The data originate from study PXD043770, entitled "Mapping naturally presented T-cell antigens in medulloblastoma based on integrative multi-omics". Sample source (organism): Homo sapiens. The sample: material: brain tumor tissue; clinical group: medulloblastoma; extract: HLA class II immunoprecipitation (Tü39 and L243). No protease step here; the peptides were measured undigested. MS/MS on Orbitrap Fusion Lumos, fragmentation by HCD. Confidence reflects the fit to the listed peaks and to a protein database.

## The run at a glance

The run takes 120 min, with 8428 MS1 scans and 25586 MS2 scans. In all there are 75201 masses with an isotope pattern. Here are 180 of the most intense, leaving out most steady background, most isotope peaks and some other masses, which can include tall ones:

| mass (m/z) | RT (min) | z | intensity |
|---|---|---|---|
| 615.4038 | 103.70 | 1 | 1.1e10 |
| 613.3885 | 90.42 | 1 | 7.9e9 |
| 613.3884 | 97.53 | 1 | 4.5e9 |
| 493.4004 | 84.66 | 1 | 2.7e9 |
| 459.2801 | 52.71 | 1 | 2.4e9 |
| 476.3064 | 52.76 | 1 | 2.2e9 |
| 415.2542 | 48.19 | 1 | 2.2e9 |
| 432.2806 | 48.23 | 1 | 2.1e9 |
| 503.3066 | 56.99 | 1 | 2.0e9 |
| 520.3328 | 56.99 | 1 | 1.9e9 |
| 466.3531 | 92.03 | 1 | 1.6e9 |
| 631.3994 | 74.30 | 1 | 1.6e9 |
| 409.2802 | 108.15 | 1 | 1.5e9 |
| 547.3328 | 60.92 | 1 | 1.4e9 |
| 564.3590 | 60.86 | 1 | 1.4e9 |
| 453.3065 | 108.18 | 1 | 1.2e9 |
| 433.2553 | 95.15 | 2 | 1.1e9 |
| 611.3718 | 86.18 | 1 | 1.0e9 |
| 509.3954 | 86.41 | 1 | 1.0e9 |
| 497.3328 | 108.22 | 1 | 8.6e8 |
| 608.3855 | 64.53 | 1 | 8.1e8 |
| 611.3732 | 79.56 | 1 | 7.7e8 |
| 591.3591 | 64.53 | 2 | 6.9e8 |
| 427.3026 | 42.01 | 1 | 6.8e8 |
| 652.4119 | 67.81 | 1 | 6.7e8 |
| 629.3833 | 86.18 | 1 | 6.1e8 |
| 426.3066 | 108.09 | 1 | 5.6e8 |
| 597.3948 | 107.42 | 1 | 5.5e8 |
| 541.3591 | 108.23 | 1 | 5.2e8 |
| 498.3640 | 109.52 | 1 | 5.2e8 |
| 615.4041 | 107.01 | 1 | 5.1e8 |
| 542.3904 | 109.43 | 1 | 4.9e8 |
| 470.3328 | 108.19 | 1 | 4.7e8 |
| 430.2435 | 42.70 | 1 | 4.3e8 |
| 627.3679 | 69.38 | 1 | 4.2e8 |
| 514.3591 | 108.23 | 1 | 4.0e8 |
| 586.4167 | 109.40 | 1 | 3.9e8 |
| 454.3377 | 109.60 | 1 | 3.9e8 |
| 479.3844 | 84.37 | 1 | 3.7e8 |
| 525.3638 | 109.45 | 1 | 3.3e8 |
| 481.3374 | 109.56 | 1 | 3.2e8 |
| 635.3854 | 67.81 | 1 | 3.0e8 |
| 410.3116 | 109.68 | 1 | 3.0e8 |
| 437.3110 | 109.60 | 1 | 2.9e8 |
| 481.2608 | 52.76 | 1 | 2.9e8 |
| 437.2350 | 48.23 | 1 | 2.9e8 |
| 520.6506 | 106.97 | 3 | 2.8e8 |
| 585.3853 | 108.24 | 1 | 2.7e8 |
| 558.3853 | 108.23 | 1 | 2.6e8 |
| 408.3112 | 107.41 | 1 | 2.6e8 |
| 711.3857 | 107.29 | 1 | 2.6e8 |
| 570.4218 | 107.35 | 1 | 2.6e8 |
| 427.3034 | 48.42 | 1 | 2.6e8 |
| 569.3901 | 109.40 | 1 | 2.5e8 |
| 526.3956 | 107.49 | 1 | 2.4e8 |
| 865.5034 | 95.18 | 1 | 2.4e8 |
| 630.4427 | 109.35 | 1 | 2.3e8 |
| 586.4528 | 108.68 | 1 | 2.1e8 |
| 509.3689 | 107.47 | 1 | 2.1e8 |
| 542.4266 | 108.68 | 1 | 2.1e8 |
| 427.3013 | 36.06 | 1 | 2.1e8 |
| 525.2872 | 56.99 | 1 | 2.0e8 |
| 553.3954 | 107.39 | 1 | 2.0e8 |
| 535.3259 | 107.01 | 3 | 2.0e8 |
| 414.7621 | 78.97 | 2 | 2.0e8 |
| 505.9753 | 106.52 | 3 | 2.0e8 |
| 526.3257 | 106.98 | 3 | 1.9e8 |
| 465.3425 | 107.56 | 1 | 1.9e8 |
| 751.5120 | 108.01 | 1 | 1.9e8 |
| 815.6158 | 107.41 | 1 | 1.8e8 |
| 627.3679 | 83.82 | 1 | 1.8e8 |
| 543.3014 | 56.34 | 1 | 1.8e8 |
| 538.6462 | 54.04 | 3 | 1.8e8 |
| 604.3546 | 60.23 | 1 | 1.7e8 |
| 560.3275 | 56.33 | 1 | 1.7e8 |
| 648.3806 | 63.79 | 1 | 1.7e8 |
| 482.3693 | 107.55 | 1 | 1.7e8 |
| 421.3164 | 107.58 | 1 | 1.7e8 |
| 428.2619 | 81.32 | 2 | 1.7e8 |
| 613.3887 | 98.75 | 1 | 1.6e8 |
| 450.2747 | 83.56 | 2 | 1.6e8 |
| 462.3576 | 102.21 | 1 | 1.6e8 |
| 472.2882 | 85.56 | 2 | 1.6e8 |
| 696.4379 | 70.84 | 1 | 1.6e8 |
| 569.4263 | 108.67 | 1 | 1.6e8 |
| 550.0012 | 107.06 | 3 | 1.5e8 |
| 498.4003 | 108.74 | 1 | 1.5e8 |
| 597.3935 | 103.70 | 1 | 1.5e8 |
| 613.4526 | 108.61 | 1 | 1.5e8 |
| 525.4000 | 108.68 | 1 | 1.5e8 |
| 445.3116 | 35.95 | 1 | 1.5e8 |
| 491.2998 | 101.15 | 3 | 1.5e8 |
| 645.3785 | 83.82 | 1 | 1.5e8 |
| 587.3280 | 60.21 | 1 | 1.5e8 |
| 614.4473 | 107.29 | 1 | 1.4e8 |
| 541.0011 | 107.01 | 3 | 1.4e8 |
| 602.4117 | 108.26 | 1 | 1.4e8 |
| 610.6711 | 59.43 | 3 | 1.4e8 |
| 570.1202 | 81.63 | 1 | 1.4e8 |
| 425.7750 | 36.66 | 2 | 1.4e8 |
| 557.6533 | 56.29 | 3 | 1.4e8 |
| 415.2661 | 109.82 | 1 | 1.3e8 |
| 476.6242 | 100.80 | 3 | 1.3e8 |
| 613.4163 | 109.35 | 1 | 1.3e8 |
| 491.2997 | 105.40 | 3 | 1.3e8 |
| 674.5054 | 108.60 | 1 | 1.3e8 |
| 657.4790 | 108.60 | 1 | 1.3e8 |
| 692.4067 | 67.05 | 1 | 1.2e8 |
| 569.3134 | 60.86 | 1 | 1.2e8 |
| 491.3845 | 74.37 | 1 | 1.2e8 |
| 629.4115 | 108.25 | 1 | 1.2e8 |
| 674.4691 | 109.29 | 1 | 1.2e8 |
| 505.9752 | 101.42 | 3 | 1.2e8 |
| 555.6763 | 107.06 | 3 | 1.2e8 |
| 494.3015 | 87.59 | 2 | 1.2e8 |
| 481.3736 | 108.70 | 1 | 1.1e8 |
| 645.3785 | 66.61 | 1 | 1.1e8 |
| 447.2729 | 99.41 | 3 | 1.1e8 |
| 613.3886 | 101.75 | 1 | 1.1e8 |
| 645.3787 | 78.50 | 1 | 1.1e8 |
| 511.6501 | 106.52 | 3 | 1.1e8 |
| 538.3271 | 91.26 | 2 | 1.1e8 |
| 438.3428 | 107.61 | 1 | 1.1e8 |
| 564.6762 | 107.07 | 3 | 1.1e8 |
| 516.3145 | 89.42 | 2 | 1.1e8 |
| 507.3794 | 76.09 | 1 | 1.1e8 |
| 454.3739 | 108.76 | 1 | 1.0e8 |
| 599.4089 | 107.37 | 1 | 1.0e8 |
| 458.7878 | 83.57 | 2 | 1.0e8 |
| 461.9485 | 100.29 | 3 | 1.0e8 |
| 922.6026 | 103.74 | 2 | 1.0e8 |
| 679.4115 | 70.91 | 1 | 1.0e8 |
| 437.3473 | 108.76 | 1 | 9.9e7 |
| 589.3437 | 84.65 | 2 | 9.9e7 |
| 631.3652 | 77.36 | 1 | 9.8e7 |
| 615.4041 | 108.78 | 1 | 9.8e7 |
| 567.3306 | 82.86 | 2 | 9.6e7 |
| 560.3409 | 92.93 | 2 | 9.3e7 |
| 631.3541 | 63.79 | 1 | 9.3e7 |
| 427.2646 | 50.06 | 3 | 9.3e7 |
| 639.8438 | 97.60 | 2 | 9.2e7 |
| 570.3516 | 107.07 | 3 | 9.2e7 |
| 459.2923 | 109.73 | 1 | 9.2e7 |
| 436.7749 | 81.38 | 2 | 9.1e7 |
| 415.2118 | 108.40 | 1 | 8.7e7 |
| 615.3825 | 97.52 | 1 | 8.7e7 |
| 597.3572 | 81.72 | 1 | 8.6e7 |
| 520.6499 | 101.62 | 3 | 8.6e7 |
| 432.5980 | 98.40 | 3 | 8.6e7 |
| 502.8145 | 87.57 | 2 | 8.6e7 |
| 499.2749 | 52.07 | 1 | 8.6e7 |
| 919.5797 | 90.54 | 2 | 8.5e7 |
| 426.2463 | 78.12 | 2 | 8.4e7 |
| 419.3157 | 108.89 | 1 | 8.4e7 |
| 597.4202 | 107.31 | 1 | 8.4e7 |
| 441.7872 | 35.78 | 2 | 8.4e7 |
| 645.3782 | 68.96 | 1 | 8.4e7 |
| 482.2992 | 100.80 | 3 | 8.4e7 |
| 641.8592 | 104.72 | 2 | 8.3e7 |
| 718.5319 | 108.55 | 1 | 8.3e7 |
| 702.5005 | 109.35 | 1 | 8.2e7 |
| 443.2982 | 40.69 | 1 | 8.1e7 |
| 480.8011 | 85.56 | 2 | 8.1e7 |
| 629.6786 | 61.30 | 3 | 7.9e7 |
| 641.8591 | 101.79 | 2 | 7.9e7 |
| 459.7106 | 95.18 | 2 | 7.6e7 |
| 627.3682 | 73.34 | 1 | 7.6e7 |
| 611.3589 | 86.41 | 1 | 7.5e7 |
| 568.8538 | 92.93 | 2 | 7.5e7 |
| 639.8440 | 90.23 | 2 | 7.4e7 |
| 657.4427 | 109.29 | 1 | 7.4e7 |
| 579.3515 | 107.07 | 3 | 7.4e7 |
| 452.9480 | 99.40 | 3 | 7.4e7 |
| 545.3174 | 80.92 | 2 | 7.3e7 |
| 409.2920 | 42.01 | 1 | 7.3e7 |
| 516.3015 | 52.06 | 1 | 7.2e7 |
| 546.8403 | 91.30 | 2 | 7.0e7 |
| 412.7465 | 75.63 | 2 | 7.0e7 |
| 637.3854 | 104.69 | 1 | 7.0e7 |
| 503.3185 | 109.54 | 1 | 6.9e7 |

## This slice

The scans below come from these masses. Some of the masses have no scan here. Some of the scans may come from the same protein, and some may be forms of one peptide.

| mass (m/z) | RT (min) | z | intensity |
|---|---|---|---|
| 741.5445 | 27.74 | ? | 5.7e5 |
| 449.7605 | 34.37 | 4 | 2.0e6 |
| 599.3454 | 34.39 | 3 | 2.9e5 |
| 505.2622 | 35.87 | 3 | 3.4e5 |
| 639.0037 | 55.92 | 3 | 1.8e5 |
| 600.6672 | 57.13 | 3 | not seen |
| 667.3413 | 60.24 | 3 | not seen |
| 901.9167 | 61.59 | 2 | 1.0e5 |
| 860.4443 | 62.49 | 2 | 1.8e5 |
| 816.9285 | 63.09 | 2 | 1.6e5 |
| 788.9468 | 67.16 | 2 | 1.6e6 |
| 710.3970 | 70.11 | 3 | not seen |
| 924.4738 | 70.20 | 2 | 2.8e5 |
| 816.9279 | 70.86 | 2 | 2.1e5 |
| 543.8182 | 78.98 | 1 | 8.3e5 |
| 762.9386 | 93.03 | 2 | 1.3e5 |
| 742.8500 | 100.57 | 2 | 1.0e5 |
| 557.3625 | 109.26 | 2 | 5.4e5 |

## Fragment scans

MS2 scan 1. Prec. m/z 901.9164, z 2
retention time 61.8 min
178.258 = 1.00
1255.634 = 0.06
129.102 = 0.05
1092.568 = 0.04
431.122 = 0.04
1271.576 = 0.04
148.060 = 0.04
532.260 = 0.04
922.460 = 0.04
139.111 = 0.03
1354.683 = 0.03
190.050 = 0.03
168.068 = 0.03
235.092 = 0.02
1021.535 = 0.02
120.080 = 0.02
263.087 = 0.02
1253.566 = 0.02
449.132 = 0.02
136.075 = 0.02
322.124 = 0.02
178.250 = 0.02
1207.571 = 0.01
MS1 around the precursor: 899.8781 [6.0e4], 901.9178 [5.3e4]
Identified fragments: 148.060 is y1+, 235.092 is y2+, 322.124 is y3+, 532.260 is y5+, 922.460 is y8+, 1021.535 is y9+, 1092.568 is y10+, 1255.634 is y11+, 1354.683 is y12+, 449.132 is b4+, 1271.576 is b11+, 431.122 is b4-H2O+, 1207.571 is b11-CH4SO+, 1253.566 is b11-H2O+, 120.080 is immonium F, 136.075 is immonium Y
Best hit: EDGM[+15.9949]VYAVRSFPLSSE
Chance of being right: 99%

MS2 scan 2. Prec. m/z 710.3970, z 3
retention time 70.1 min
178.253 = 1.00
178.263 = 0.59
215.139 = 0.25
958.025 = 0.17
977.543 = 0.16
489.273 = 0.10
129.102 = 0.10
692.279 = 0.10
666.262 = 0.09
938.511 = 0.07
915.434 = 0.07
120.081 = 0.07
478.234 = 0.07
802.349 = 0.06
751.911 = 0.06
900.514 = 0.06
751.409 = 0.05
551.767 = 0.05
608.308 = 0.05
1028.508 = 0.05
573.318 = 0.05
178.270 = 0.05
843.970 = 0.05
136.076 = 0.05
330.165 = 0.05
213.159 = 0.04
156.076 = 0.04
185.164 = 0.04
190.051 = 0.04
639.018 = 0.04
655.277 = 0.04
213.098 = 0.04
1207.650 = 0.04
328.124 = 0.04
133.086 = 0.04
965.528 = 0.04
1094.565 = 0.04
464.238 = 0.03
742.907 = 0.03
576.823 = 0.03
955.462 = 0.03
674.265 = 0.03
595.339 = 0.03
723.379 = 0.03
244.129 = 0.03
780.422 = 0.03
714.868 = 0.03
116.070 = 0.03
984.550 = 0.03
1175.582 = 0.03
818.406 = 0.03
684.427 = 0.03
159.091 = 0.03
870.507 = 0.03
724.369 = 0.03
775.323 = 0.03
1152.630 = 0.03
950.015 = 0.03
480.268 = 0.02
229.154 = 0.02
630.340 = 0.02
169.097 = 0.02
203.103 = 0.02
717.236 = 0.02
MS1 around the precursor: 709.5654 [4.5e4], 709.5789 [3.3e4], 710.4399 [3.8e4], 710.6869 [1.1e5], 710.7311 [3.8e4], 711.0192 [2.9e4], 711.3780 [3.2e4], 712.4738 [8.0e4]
Identified fragments: 215.139 is y2+, 330.165 is y3+, 684.427 is y6+, 870.507 is y7+, 984.550 is y8+, 1152.630 is y10+, 576.823 is y10++, 977.543 is b8+, 489.273 is b8++, 573.318 is b10++, 630.340 is b11++, 723.379 is b12++, 843.970 is b14++, 900.514 is b15++, 958.025 is b16++, 480.268 is b8-H2O++, 714.868 is b12-NH3++, 136.076 is immonium Y, 159.091 is immonium W
Best hit: IRYTKLSDPANWLKIDPV
Chance of being right: 90%
Likely also present: VDDKVNFHFILFNNVDGH, charge 3, m/z 710.69; its peaks: 156.076 is y1+, 213.098 is y2+, 328.124 is y3+, 655.277 is y6+, 802.349 is y7+, 818.406 is b7+, 915.434 is y8+, 955.462 is b8+, 1028.508 is y9+, 1175.582 is y10+

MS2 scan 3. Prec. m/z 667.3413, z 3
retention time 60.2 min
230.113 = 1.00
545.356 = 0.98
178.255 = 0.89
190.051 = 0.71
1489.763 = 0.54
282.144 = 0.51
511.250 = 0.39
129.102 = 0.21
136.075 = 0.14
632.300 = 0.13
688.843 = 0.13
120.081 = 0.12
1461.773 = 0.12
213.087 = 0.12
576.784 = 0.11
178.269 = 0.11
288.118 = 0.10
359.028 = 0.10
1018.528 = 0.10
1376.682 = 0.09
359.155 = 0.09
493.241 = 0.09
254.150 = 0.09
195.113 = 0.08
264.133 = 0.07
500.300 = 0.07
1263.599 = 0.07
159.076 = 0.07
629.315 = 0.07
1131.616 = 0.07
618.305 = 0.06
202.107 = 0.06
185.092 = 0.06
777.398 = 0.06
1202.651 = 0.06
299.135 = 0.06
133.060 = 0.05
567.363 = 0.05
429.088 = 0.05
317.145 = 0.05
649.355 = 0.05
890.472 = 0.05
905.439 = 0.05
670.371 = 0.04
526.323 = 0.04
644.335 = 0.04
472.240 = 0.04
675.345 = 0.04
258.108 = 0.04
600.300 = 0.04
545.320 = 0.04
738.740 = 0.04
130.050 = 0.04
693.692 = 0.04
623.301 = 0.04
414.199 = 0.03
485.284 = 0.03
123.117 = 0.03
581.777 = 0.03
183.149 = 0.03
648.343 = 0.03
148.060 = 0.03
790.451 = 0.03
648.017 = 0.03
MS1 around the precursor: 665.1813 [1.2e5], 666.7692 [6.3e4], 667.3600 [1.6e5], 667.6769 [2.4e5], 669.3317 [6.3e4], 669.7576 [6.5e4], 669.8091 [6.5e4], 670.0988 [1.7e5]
Identified fragments: 133.060 is y1+, 230.113 is y2+, 317.145 is y3+, 414.199 is y4+, 511.250 is y5+, 159.076 is b2+, 288.118 is b3+, 359.155 is b4+, 472.240 is b5+, 600.300 is b6+, 1263.599 is b11+, 632.300 is b11++, 1376.682 is b12+, 688.843 is b12++, 1489.763 is b13+, 213.087 is y2-NH3+, 299.135 is y3-H2O+, 493.241 is y5-H2O+, 623.301 is b11-H2O++, 1461.773 is a13+, 258.108 is internal GEA, 264.133 is internal PPS-H2O, 282.144 is internal PPS, 136.075 is immonium Y
Best hit: TGEALQYTRDQLLPPSPN
Chance of being right: 99%

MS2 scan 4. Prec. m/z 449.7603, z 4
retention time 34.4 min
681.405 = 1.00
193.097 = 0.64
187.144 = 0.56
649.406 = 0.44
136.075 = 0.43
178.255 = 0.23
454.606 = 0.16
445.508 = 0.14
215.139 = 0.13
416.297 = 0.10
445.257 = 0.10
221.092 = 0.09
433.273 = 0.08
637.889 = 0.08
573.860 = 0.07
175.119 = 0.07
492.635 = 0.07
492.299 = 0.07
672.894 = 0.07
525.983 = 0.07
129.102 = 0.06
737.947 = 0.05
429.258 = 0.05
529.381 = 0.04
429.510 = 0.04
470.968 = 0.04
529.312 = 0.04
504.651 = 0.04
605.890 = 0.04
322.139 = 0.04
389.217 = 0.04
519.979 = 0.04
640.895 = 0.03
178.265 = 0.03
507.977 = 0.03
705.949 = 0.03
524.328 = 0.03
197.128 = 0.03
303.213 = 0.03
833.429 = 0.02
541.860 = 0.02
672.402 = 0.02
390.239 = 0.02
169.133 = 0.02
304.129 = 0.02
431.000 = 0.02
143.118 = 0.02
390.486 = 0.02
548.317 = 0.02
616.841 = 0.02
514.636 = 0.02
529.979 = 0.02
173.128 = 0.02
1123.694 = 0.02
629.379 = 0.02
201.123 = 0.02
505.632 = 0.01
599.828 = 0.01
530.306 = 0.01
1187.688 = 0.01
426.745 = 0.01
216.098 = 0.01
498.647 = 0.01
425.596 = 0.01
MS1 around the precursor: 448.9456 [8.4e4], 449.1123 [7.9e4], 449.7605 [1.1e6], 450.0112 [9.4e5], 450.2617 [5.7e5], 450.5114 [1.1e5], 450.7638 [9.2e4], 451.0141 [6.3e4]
Identified fragments: 175.119 is y1+, 303.213 is y2+, 416.297 is y3+, 529.381 is y4+, 524.328 is y8++, 573.860 is y9++, 637.889 is y10++, 425.596 is y10+++, 681.405 is y11++, 454.606 is y11+++, 737.947 is y12++, 492.299 is y12+++, 525.983 is y13+++, 221.092 is b2+, 322.139 is b3+, 541.860 is y9-CH4SO++, 605.890 is y10-CH4SO++, 629.379 is y10-NH3++, 649.406 is y11-CH4SO++, 672.402 is y11-H2O++, 672.894 is y11-NH3++, 705.949 is y12-CH4SO++, 304.129 is b3-H2O+, 193.097 is a2+, 445.257 is p-H2O++++, 445.508 is p-NH3++++, 173.128 is internal IS-CO, 187.144 is internal TI-CO, 197.128 is internal TI-H2O, 201.123 is internal IS, 215.139 is internal TI, 216.098 is internal SQ, 136.075 is immonium Y, 492.635 is y12+++ isotope
Best hit: GYTISQVRSM[+15.9949]KILKR
Chance of being right: 99%

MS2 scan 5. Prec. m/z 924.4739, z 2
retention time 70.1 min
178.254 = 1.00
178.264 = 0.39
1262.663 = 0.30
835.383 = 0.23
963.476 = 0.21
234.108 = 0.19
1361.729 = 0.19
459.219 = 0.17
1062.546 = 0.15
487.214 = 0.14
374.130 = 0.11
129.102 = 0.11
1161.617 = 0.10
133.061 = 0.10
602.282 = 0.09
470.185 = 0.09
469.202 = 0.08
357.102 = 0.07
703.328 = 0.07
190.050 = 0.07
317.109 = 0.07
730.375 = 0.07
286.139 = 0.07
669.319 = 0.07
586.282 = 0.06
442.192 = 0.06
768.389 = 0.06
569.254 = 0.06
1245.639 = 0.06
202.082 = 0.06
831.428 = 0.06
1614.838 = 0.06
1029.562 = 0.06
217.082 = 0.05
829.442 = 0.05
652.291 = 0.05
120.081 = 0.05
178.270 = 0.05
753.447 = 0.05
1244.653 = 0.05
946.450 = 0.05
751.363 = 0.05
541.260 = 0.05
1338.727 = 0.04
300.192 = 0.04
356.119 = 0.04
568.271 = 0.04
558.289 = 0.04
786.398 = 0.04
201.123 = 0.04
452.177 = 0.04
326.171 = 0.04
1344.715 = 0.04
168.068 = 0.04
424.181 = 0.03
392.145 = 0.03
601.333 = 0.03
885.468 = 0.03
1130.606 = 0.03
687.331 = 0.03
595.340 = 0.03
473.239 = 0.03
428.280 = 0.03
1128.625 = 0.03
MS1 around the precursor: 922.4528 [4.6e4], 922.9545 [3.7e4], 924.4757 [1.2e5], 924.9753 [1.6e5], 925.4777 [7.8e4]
Identified fragments: 133.061 is y1+, 234.108 is y2+, 835.383 is y7+, 963.476 is y8+, 1062.546 is y9+, 1161.617 is y10+, 1262.663 is y11+, 1361.729 is y12+, 202.082 is b2+, 317.109 is b3+, 374.130 is b4+, 487.214 is b5+, 586.282 is b6+, 687.331 is b7+, 786.398 is b8+, 885.468 is b9+, 1338.727 is b13+, 1614.838 is b15+, 217.082 is y2-NH3+, 946.450 is y8-NH3+, 473.239 is y8-H2O++, 1244.653 is y11-H2O+, 1245.639 is y11-NH3+, 1344.715 is y12-NH3+, 356.119 is b4-H2O+, 357.102 is b4-NH3+, 469.202 is b5-H2O+, 470.185 is b5-NH3+, 568.271 is b6-H2O+, 569.254 is b6-NH3+, 669.319 is b7-H2O+, 768.389 is b8-H2O+, 459.219 is a5+, 558.289 is a6+, 201.123 is internal VT, 286.139 is internal DGL, 300.192 is internal VTV, 326.171 is internal PID, 392.145 is internal DFE, 602.282 is internal PIDFE, 703.328 is internal PIDFET, 120.081 is immonium F
Best hit: SNDGLVTVVKPIDFETN
Chance of being right: 99%

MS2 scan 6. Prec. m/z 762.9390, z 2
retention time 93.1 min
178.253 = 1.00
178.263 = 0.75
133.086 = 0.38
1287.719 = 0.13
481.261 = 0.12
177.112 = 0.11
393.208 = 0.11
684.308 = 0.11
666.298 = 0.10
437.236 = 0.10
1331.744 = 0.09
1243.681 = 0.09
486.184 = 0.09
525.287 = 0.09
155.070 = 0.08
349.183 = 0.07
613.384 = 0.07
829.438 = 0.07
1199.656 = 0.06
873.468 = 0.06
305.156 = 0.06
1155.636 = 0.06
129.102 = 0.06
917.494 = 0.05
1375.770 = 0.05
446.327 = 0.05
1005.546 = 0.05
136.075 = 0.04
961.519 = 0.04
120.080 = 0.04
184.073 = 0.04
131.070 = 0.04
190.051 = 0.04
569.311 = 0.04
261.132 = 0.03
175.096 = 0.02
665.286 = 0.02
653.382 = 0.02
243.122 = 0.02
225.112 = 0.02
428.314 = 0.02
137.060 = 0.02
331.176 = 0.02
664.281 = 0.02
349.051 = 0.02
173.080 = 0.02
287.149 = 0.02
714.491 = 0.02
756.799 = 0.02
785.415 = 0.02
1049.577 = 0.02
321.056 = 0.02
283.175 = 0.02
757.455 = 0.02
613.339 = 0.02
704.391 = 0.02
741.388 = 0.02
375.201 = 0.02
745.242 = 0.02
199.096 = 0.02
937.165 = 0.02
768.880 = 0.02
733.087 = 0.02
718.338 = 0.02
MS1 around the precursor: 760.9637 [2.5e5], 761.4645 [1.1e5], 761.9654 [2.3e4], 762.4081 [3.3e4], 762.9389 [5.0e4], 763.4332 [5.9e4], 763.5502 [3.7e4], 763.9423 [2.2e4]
Identified fragments: none made
Best hit: none found

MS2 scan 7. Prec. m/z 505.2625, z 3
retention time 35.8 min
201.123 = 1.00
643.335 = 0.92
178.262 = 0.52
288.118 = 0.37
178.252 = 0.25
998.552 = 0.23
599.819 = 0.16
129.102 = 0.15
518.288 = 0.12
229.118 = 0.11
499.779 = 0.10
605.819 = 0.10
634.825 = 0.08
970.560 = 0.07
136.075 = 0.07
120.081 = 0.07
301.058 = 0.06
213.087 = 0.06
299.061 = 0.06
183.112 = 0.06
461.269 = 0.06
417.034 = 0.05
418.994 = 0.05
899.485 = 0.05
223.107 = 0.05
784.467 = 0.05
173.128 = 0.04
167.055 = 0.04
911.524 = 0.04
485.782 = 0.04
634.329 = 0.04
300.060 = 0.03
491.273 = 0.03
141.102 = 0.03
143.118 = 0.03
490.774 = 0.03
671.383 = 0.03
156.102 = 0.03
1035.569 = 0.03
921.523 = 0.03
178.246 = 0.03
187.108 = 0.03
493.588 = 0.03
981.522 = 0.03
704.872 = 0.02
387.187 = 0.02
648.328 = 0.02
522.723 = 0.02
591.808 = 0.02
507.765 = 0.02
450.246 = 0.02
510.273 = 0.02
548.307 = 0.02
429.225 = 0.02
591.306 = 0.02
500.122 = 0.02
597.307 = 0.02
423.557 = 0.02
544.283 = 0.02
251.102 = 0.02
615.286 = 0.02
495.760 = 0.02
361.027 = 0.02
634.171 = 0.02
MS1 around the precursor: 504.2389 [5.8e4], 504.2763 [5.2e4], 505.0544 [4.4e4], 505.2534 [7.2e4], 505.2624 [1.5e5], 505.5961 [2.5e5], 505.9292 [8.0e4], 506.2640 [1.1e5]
Identified fragments: 288.118 is y3+, 387.187 is y4+, 671.383 is y6+, 784.467 is y7+, 921.523 is y8+, 461.269 is y8++, 1035.569 is y9+, 518.288 is y9++, 599.819 is y10++, 643.335 is y11++, 429.225 is y11+++, 229.118 is b2+, 591.306 is y10-NH3++, 634.329 is y11-H2O++, 634.825 is y11-NH3++, 201.123 is a2+, 213.087 is internal PD, 223.107 is internal SY-CO, 251.102 is internal SY, 136.075 is immonium Y, 591.808 is y10-NH3++ isotope
Best hit: DLSYNHLRKVPDG
Chance of being right: 99%

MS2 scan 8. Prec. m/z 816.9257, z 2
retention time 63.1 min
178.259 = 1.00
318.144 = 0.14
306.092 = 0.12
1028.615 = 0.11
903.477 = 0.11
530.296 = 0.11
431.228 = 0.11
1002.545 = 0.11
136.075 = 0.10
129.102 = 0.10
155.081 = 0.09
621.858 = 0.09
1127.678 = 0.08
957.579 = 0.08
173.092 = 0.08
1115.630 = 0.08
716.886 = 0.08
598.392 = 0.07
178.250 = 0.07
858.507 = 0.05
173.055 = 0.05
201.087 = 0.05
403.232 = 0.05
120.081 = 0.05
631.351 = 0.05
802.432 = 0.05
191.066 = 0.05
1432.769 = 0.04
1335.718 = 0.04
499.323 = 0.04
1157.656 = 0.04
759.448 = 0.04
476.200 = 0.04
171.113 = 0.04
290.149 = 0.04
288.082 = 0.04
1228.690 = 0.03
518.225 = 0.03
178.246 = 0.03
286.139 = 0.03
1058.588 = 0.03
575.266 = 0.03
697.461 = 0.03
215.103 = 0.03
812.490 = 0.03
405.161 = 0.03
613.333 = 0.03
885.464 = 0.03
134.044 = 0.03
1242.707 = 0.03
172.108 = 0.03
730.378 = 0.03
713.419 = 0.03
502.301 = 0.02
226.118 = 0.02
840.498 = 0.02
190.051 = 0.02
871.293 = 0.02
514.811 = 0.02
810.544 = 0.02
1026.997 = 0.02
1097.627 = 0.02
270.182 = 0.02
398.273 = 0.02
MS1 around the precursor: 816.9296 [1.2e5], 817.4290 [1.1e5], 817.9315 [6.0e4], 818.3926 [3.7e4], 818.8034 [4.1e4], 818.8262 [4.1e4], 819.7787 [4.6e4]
Identified fragments: 134.044 is y1+, 191.066 is y2+, 306.092 is y3+, 405.161 is y4+, 476.200 is y5+, 575.266 is y6+, 802.432 is y8+, 903.477 is y9+, 1002.545 is y10+, 1115.630 is y11+, 1335.718 is y13+, 1432.769 is y14+, 716.886 is y14++, 201.087 is b2+, 518.225 is b5+, 730.378 is b7+, 1058.588 is b10+, 1157.656 is b11+, 1228.690 is b12+, 173.055 is y2-H2O+, 288.082 is y3-H2O+, 885.464 is y9-H2O+, 1097.627 is y11-H2O+, 173.092 is a2+, 270.182 is internal VVA, 286.139 is internal AVD, 318.144 is internal PGY, 398.273 is internal KVVA, 431.228 is internal PGYL, 530.296 is internal PGYLV, 136.075 is immonium Y
Best hit: AEPGYLVTKVVAVDGD
Chance of being right: 99%

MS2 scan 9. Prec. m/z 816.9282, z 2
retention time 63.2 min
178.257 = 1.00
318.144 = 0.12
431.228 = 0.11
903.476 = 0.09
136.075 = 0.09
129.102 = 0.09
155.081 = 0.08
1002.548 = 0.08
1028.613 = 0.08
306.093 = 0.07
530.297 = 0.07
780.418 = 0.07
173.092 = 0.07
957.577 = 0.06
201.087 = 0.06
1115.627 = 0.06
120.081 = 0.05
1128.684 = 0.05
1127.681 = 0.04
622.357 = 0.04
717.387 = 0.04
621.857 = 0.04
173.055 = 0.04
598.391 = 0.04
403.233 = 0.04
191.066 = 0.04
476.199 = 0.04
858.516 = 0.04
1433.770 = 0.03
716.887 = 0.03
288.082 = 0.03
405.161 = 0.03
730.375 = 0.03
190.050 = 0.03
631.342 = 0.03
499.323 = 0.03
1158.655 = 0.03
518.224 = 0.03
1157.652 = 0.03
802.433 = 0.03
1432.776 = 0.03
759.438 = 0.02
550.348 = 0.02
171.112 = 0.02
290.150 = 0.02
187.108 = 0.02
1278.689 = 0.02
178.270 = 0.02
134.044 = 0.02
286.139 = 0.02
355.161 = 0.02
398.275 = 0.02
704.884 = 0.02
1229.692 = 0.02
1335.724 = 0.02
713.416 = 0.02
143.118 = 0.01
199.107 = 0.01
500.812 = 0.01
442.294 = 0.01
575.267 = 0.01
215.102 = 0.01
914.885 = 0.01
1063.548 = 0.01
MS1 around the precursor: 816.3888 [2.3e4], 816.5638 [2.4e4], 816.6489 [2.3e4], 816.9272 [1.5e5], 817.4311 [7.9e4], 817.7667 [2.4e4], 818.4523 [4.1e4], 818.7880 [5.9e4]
The same precursor as scan 8 and at about the same time. Recurring here: scan 8's y6+, y8+, y9+, y10+, y11+, y13+, y14+ and y14++.
Identified fragments: 134.044 is y1+, 191.066 is y2+, 306.093 is y3+, 405.161 is y4+, 476.199 is y5+, 575.267 is y6+, 802.433 is y8+, 903.476 is y9+, 1002.548 is y10+, 1115.627 is y11+, 1278.689 is y12+, 1335.724 is y13+, 1432.776 is y14+, 716.887 is y14++, 201.087 is b2+, 355.161 is b4+, 518.224 is b5+, 730.375 is b7+, 1157.652 is b11+, 173.055 is y2-H2O+, 288.082 is y3-H2O+, 631.342 is y12-NH3++, 173.092 is a2+, 286.139 is internal AVD, 318.144 is internal PGY, 398.275 is internal KVVA, 431.228 is internal PGYL, 530.297 is internal PGYLV, 136.075 is immonium Y, 717.387 is y14++ isotope, 1158.655 is b11+ isotope, 1433.770 is y14+ isotope
Best hit: AEPGYLVTKVVAVDGD
Chance of being right: 99%

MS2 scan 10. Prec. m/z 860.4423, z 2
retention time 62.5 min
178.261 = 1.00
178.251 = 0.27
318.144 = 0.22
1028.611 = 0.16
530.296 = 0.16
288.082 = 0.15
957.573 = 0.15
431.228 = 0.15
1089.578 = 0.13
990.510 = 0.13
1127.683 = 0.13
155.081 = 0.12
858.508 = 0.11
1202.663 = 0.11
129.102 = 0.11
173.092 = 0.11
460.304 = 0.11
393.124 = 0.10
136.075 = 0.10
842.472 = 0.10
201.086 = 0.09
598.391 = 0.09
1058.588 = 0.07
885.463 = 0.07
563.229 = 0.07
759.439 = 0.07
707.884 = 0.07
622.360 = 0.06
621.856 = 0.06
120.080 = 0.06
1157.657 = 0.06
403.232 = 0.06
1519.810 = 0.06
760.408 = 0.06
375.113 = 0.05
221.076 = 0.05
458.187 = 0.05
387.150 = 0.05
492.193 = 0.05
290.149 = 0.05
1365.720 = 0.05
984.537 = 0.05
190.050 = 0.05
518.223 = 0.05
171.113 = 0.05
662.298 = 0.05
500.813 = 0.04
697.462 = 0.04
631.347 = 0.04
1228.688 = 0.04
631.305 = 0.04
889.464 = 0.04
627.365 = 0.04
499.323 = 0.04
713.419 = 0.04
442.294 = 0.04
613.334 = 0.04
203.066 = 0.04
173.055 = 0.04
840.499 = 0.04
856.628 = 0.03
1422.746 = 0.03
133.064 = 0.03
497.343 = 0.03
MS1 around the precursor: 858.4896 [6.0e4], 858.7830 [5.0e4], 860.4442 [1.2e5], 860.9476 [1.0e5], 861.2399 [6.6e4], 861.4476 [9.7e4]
Compared with scan 9, the neutral mass is about 87.03 Da heavier. Recurring here: scan 9's b2+, b5+ and b11+. Moved by the same mass: that scan's y1+ to 221.076 (y2+ here), y3+ to 393.124 (y4+ here), y4+ to 492.193 (y5+ here), y5+ to 563.229 (y6+ here), y6+ to 662.298 (y7+ here).
Identified fragments: 221.076 is y2+, 393.124 is y4+, 492.193 is y5+, 563.229 is y6+, 662.298 is y7+, 889.464 is y9+, 990.510 is y10+, 1089.578 is y11+, 1202.663 is y12+, 1365.720 is y13+, 1422.746 is y14+, 1519.810 is y15+, 760.408 is y15++, 201.086 is b2+, 518.223 is b5+, 631.305 is b6+, 1058.588 is b10+, 1157.657 is b11+, 1228.688 is b12+, 203.066 is y2-H2O+, 375.113 is y4-H2O+, 173.092 is a2+, 288.082 is internal DGD, 318.144 is internal PGY, 387.150 is internal VDGD, 431.228 is internal PGYL, 530.296 is internal PGYLV, 631.347 is internal PGYLVT, 136.075 is immonium Y
Best hit: AEPGYLVTKVVAVDGDS
Chance of being right: 99%

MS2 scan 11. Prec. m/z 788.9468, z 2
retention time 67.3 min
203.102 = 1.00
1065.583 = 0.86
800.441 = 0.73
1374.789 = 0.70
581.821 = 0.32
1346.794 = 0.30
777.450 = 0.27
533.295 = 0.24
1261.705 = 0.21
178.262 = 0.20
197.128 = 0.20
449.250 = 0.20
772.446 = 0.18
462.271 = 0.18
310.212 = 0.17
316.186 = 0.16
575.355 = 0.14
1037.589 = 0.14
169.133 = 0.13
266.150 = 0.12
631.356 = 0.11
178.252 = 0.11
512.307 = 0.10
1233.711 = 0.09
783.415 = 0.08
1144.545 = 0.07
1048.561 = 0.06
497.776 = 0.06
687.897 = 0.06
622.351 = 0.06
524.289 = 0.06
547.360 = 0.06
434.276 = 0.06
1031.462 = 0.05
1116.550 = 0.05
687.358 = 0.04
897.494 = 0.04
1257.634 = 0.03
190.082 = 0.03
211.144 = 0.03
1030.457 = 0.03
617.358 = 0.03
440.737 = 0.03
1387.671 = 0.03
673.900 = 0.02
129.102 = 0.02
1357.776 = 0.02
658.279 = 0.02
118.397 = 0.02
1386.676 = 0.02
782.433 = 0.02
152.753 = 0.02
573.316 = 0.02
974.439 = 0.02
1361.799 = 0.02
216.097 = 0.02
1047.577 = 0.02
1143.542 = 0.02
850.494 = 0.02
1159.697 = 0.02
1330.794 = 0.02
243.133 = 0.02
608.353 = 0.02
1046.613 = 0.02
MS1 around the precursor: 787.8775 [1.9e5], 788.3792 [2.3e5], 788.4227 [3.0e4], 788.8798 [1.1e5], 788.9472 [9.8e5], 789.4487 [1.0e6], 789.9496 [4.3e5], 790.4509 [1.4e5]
Identified fragments: 203.102 is y2+, 316.186 is y3+, 512.307 is y5+, 777.450 is y8+, 1361.799 is y13+, 216.097 is b2+, 687.358 is b6+, 800.441 is b7+, 897.494 is b8+, 449.250 is b8++, 497.776 is b9++, 1065.583 is b10+, 533.295 is b10++, 581.821 is b11++, 1261.705 is b12+, 631.356 is b12++, 1374.789 is b13+, 687.897 is b13++, 782.433 is b7-H2O+, 783.415 is b7-NH3+, 440.737 is b8-NH3++, 1047.577 is b10-H2O+, 1048.561 is b10-NH3+, 524.289 is b10-H2O++, 622.351 is b12-H2O++, 772.446 is a7+, 1037.589 is a10+, 1233.711 is a12+, 1346.794 is a13+, 169.133 is internal PV-CO, 197.128 is internal PV, 211.144 is internal IP, 266.150 is internal PPA, 310.212 is internal PVL, 462.271 is internal PPAPV, 575.355 is internal PPAPVL
Best hit: QSPRAFIPPAPVLPS
Chance of being right: 99%

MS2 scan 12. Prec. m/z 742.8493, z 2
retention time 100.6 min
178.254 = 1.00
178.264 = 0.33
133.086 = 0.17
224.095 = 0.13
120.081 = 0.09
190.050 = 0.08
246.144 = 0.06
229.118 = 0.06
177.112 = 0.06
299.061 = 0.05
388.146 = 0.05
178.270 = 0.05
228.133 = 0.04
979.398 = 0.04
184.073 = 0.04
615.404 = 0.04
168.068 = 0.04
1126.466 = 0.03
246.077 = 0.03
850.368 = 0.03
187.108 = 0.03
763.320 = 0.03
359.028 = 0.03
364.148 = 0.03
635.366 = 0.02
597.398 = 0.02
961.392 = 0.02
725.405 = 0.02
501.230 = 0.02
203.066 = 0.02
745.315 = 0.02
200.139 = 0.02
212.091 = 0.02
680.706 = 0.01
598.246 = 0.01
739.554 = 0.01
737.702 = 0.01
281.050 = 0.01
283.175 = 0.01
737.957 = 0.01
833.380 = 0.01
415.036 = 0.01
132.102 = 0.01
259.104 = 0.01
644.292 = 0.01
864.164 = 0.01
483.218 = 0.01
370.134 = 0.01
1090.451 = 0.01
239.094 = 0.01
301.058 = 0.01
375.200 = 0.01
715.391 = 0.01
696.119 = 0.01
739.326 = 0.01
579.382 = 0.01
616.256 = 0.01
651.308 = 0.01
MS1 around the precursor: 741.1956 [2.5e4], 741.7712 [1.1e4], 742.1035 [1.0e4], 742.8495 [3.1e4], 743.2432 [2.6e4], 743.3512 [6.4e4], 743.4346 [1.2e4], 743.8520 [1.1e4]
Identified fragments: 132.102 is y1+, 246.144 is y2+, 203.066 is b2+, 388.146 is b4+, 501.230 is b5+, 616.256 is b6+, 763.320 is b7+, 979.398 is b9+, 1126.466 is b10+, 228.133 is y2-H2O+, 229.118 is y2-NH3+, 370.134 is b4-H2O+, 483.218 is b5-H2O+, 598.246 is b6-H2O+, 745.315 is b7-H2O+, 961.392 is b9-H2O+, 120.081 is immonium F
Best hit: SDGQLDFSEFLNL
Chance of being right: 99%

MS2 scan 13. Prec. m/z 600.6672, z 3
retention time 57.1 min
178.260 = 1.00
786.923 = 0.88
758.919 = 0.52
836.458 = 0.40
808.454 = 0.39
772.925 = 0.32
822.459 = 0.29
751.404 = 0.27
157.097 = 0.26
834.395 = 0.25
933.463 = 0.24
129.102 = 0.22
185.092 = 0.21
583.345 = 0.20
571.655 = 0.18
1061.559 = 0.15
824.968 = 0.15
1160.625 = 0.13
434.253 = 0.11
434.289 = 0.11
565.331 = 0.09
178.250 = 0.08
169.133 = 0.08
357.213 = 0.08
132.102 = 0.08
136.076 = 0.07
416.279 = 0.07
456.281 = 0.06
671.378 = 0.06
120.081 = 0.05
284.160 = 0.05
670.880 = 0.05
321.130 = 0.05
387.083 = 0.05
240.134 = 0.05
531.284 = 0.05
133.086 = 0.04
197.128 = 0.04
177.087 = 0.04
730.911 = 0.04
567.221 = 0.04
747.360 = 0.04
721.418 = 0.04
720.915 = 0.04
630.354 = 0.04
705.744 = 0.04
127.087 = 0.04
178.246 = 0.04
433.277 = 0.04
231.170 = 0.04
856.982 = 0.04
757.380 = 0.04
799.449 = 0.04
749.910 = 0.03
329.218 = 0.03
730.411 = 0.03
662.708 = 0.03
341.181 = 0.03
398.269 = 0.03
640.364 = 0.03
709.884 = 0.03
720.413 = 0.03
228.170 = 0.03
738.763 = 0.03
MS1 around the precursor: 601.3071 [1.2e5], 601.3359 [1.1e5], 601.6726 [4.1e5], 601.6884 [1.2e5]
Identified fragments: 177.087 is y2+, 747.360 is y7+, 834.395 is y8+, 933.463 is y9+, 1061.559 is y10+, 531.284 is y10++, 1160.625 is y11+, 630.354 is y12++, 730.411 is y14++, 758.919 is y15++, 808.454 is y16++, 856.982 is y17++, 571.655 is y17+++, 185.092 is b2+, 284.160 is b3+, 341.181 is b4+, 640.364 is b7+, 749.910 is y15-H2O++, 799.449 is y16-H2O++, 721.418 is b8-H2O+, 157.097 is a2+, 357.213 is internal VGSL, 730.911 is y14++ isotope
Best hit: SPVGSLVVKVSARDLDTG
Chance of being right: 99%

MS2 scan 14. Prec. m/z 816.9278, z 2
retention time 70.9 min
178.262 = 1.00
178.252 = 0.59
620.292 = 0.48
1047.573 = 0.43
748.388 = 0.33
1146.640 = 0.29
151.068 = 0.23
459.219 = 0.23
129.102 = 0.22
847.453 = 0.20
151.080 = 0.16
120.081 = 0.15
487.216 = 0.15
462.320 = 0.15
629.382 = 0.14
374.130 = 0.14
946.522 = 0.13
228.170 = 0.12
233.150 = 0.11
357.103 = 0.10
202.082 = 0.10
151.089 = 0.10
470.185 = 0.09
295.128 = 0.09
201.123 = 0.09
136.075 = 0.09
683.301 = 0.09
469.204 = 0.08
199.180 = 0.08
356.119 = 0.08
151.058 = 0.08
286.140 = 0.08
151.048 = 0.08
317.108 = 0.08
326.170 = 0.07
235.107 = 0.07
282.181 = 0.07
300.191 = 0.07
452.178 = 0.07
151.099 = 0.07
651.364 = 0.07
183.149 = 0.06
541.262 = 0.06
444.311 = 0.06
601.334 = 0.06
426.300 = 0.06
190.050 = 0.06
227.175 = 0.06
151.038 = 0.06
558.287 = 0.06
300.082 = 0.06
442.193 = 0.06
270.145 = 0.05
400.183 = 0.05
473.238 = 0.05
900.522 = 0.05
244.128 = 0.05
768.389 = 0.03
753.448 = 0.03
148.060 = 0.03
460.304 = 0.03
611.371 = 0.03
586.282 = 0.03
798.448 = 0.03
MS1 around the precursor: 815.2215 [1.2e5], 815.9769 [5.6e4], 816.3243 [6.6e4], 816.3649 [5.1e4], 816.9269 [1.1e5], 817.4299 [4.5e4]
Against scan 5, the neutral mass is about 215.09 Da lighter. The peaks in common include that scan's b2+, b3+, b4+, b5+ and b6+. Shifted by that mass: scan 5's y7+ to 620.292 (y5+ here), y8+ to 748.388 (y6+ here), y9+ to 847.453 (y7+ here), y10+ to 946.522 (y8+ here), y11+ to 1047.573 (y9+ here).
Identified fragments: 148.060 is y1+, 295.128 is y2+, 620.292 is y5+, 748.388 is y6+, 847.453 is y7+, 946.522 is y8+, 1047.573 is y9+, 1146.640 is y10+, 202.082 is b2+, 317.108 is b3+, 374.130 is b4+, 487.216 is b5+, 586.282 is b6+, 300.082 is b3-NH3+, 356.119 is b4-H2O+, 357.103 is b4-NH3+, 469.204 is b5-H2O+, 470.185 is b5-NH3+, 768.389 is b8-H2O+, 459.219 is a5+, 558.287 is a6+, 282.181 is internal VTV-H2O, 286.140 is internal DGL, 300.191 is internal VTV, 326.170 is internal PID, 400.183 is internal NDGL, 473.238 is internal PIDF, 120.081 is immonium F
Best hit: SNDGLVTVVKPIDFE
Chance of being right: 99%

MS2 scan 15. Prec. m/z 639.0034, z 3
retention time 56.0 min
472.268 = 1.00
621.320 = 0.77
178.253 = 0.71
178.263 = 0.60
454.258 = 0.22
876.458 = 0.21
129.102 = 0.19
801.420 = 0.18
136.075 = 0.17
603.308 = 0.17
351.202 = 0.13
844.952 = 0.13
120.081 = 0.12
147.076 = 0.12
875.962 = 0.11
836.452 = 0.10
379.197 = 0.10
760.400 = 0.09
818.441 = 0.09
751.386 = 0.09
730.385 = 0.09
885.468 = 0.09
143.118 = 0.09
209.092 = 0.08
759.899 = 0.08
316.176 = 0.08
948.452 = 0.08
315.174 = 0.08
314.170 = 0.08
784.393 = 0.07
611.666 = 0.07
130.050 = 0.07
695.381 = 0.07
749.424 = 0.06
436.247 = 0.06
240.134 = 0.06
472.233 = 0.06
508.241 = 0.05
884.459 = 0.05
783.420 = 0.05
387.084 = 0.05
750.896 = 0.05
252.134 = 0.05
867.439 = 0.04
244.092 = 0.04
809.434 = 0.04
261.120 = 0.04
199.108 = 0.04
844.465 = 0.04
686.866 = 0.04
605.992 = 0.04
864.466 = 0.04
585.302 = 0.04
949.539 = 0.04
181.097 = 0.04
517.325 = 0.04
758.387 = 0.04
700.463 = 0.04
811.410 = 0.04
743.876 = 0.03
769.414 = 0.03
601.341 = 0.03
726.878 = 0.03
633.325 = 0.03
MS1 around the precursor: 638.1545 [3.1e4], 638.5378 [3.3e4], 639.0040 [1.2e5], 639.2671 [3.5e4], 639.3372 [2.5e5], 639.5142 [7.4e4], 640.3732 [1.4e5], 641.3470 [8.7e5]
Identified fragments: 147.076 is y1+, 261.120 is y2+, 601.341 is y5+, 730.385 is y6+, 801.420 is y7+, 948.452 is y8+, 695.381 is y12++, 759.899 is y13++, 809.434 is y14++, 844.952 is y15++, 130.050 is y1-NH3+, 244.092 is y2-NH3+, 784.393 is y7-NH3+, 884.459 is y8-CH4SO+, 686.866 is y12-NH3++, 750.896 is y13-H2O++, 751.386 is y13-NH3++, 209.092 is b2-H2O+, 379.197 is b4-H2O+, 508.241 is b5-H2O+, 749.424 is b7-H2O+, 836.452 is b8-H2O+, 949.539 is b9-H2O+, 726.878 is b13-H2O++, 875.962 is b16-H2O++, 876.458 is b16-NH3++, 199.108 is a2+, 633.325 is p-NH3+++, 760.400 is y13++ isotope
Best hit: EPAVEKISIM[+15.9949]AERLANQ
Chance of being right: 99%

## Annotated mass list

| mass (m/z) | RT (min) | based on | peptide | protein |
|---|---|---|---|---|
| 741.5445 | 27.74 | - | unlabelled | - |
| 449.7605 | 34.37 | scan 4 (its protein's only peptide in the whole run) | GYTISQVRSM[+15.9949]KILKR | OLFML3 (rests on one peptide) |
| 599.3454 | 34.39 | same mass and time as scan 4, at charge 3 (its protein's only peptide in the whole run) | GYTISQVRSM[+15.9949]KILKR | OLFML3 (rests on one peptide) |
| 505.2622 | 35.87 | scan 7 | DLSYNHLRKVPDG | FMOD |
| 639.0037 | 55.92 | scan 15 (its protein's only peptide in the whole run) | EPAVEKISIM[+15.9949]AERLANQ | LRPPRC (rests on one peptide) |
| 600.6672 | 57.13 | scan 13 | SPVGSLVVKVSARDLDTG | PCDHB15 |
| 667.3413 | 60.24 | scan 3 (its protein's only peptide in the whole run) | TGEALQYTRDQLLPPSPN | COL6A1 (rests on one peptide) |
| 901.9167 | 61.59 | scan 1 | EDGM[+15.9949]VYAVRSFPLSSE | CDH2 |
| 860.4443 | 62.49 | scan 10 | AEPGYLVTKVVAVDGDS | PCDHB15 (or a close relative) |
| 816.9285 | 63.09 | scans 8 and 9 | AEPGYLVTKVVAVDGD | PCDHB15 (or a close relative) |
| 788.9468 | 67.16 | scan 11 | QSPRAFIPPAPVLPS | SPON2 |
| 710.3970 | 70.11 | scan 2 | IRYTKLSDPANWLKIDPV | CDH2 |
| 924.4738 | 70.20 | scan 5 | SNDGLVTVVKPIDFETN | CDH2 |
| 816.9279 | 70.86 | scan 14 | SNDGLVTVVKPIDFE | CDH2 |
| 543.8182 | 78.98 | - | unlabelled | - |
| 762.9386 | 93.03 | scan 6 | unlabelled | - |
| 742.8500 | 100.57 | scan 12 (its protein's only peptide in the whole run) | SDGQLDFSEFLNL | S100A11 (rests on one peptide) |
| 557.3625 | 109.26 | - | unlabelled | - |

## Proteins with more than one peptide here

- Scans 1, 2, 5 and 14: 4 peptides of Cadherin-2 (CDH2, P19022). These scans cover residues 83-98, 439-455 and 532-549 of its 906 residues.
- Scans 8, 9, 10 and 13: 3 peptides of Protocadherin beta-15 (PCDHB15, Q9Y5E8). These scans cover residues 255-272 and 580-596 of its 787 residues. 2 of the peptides could also come from a close relative.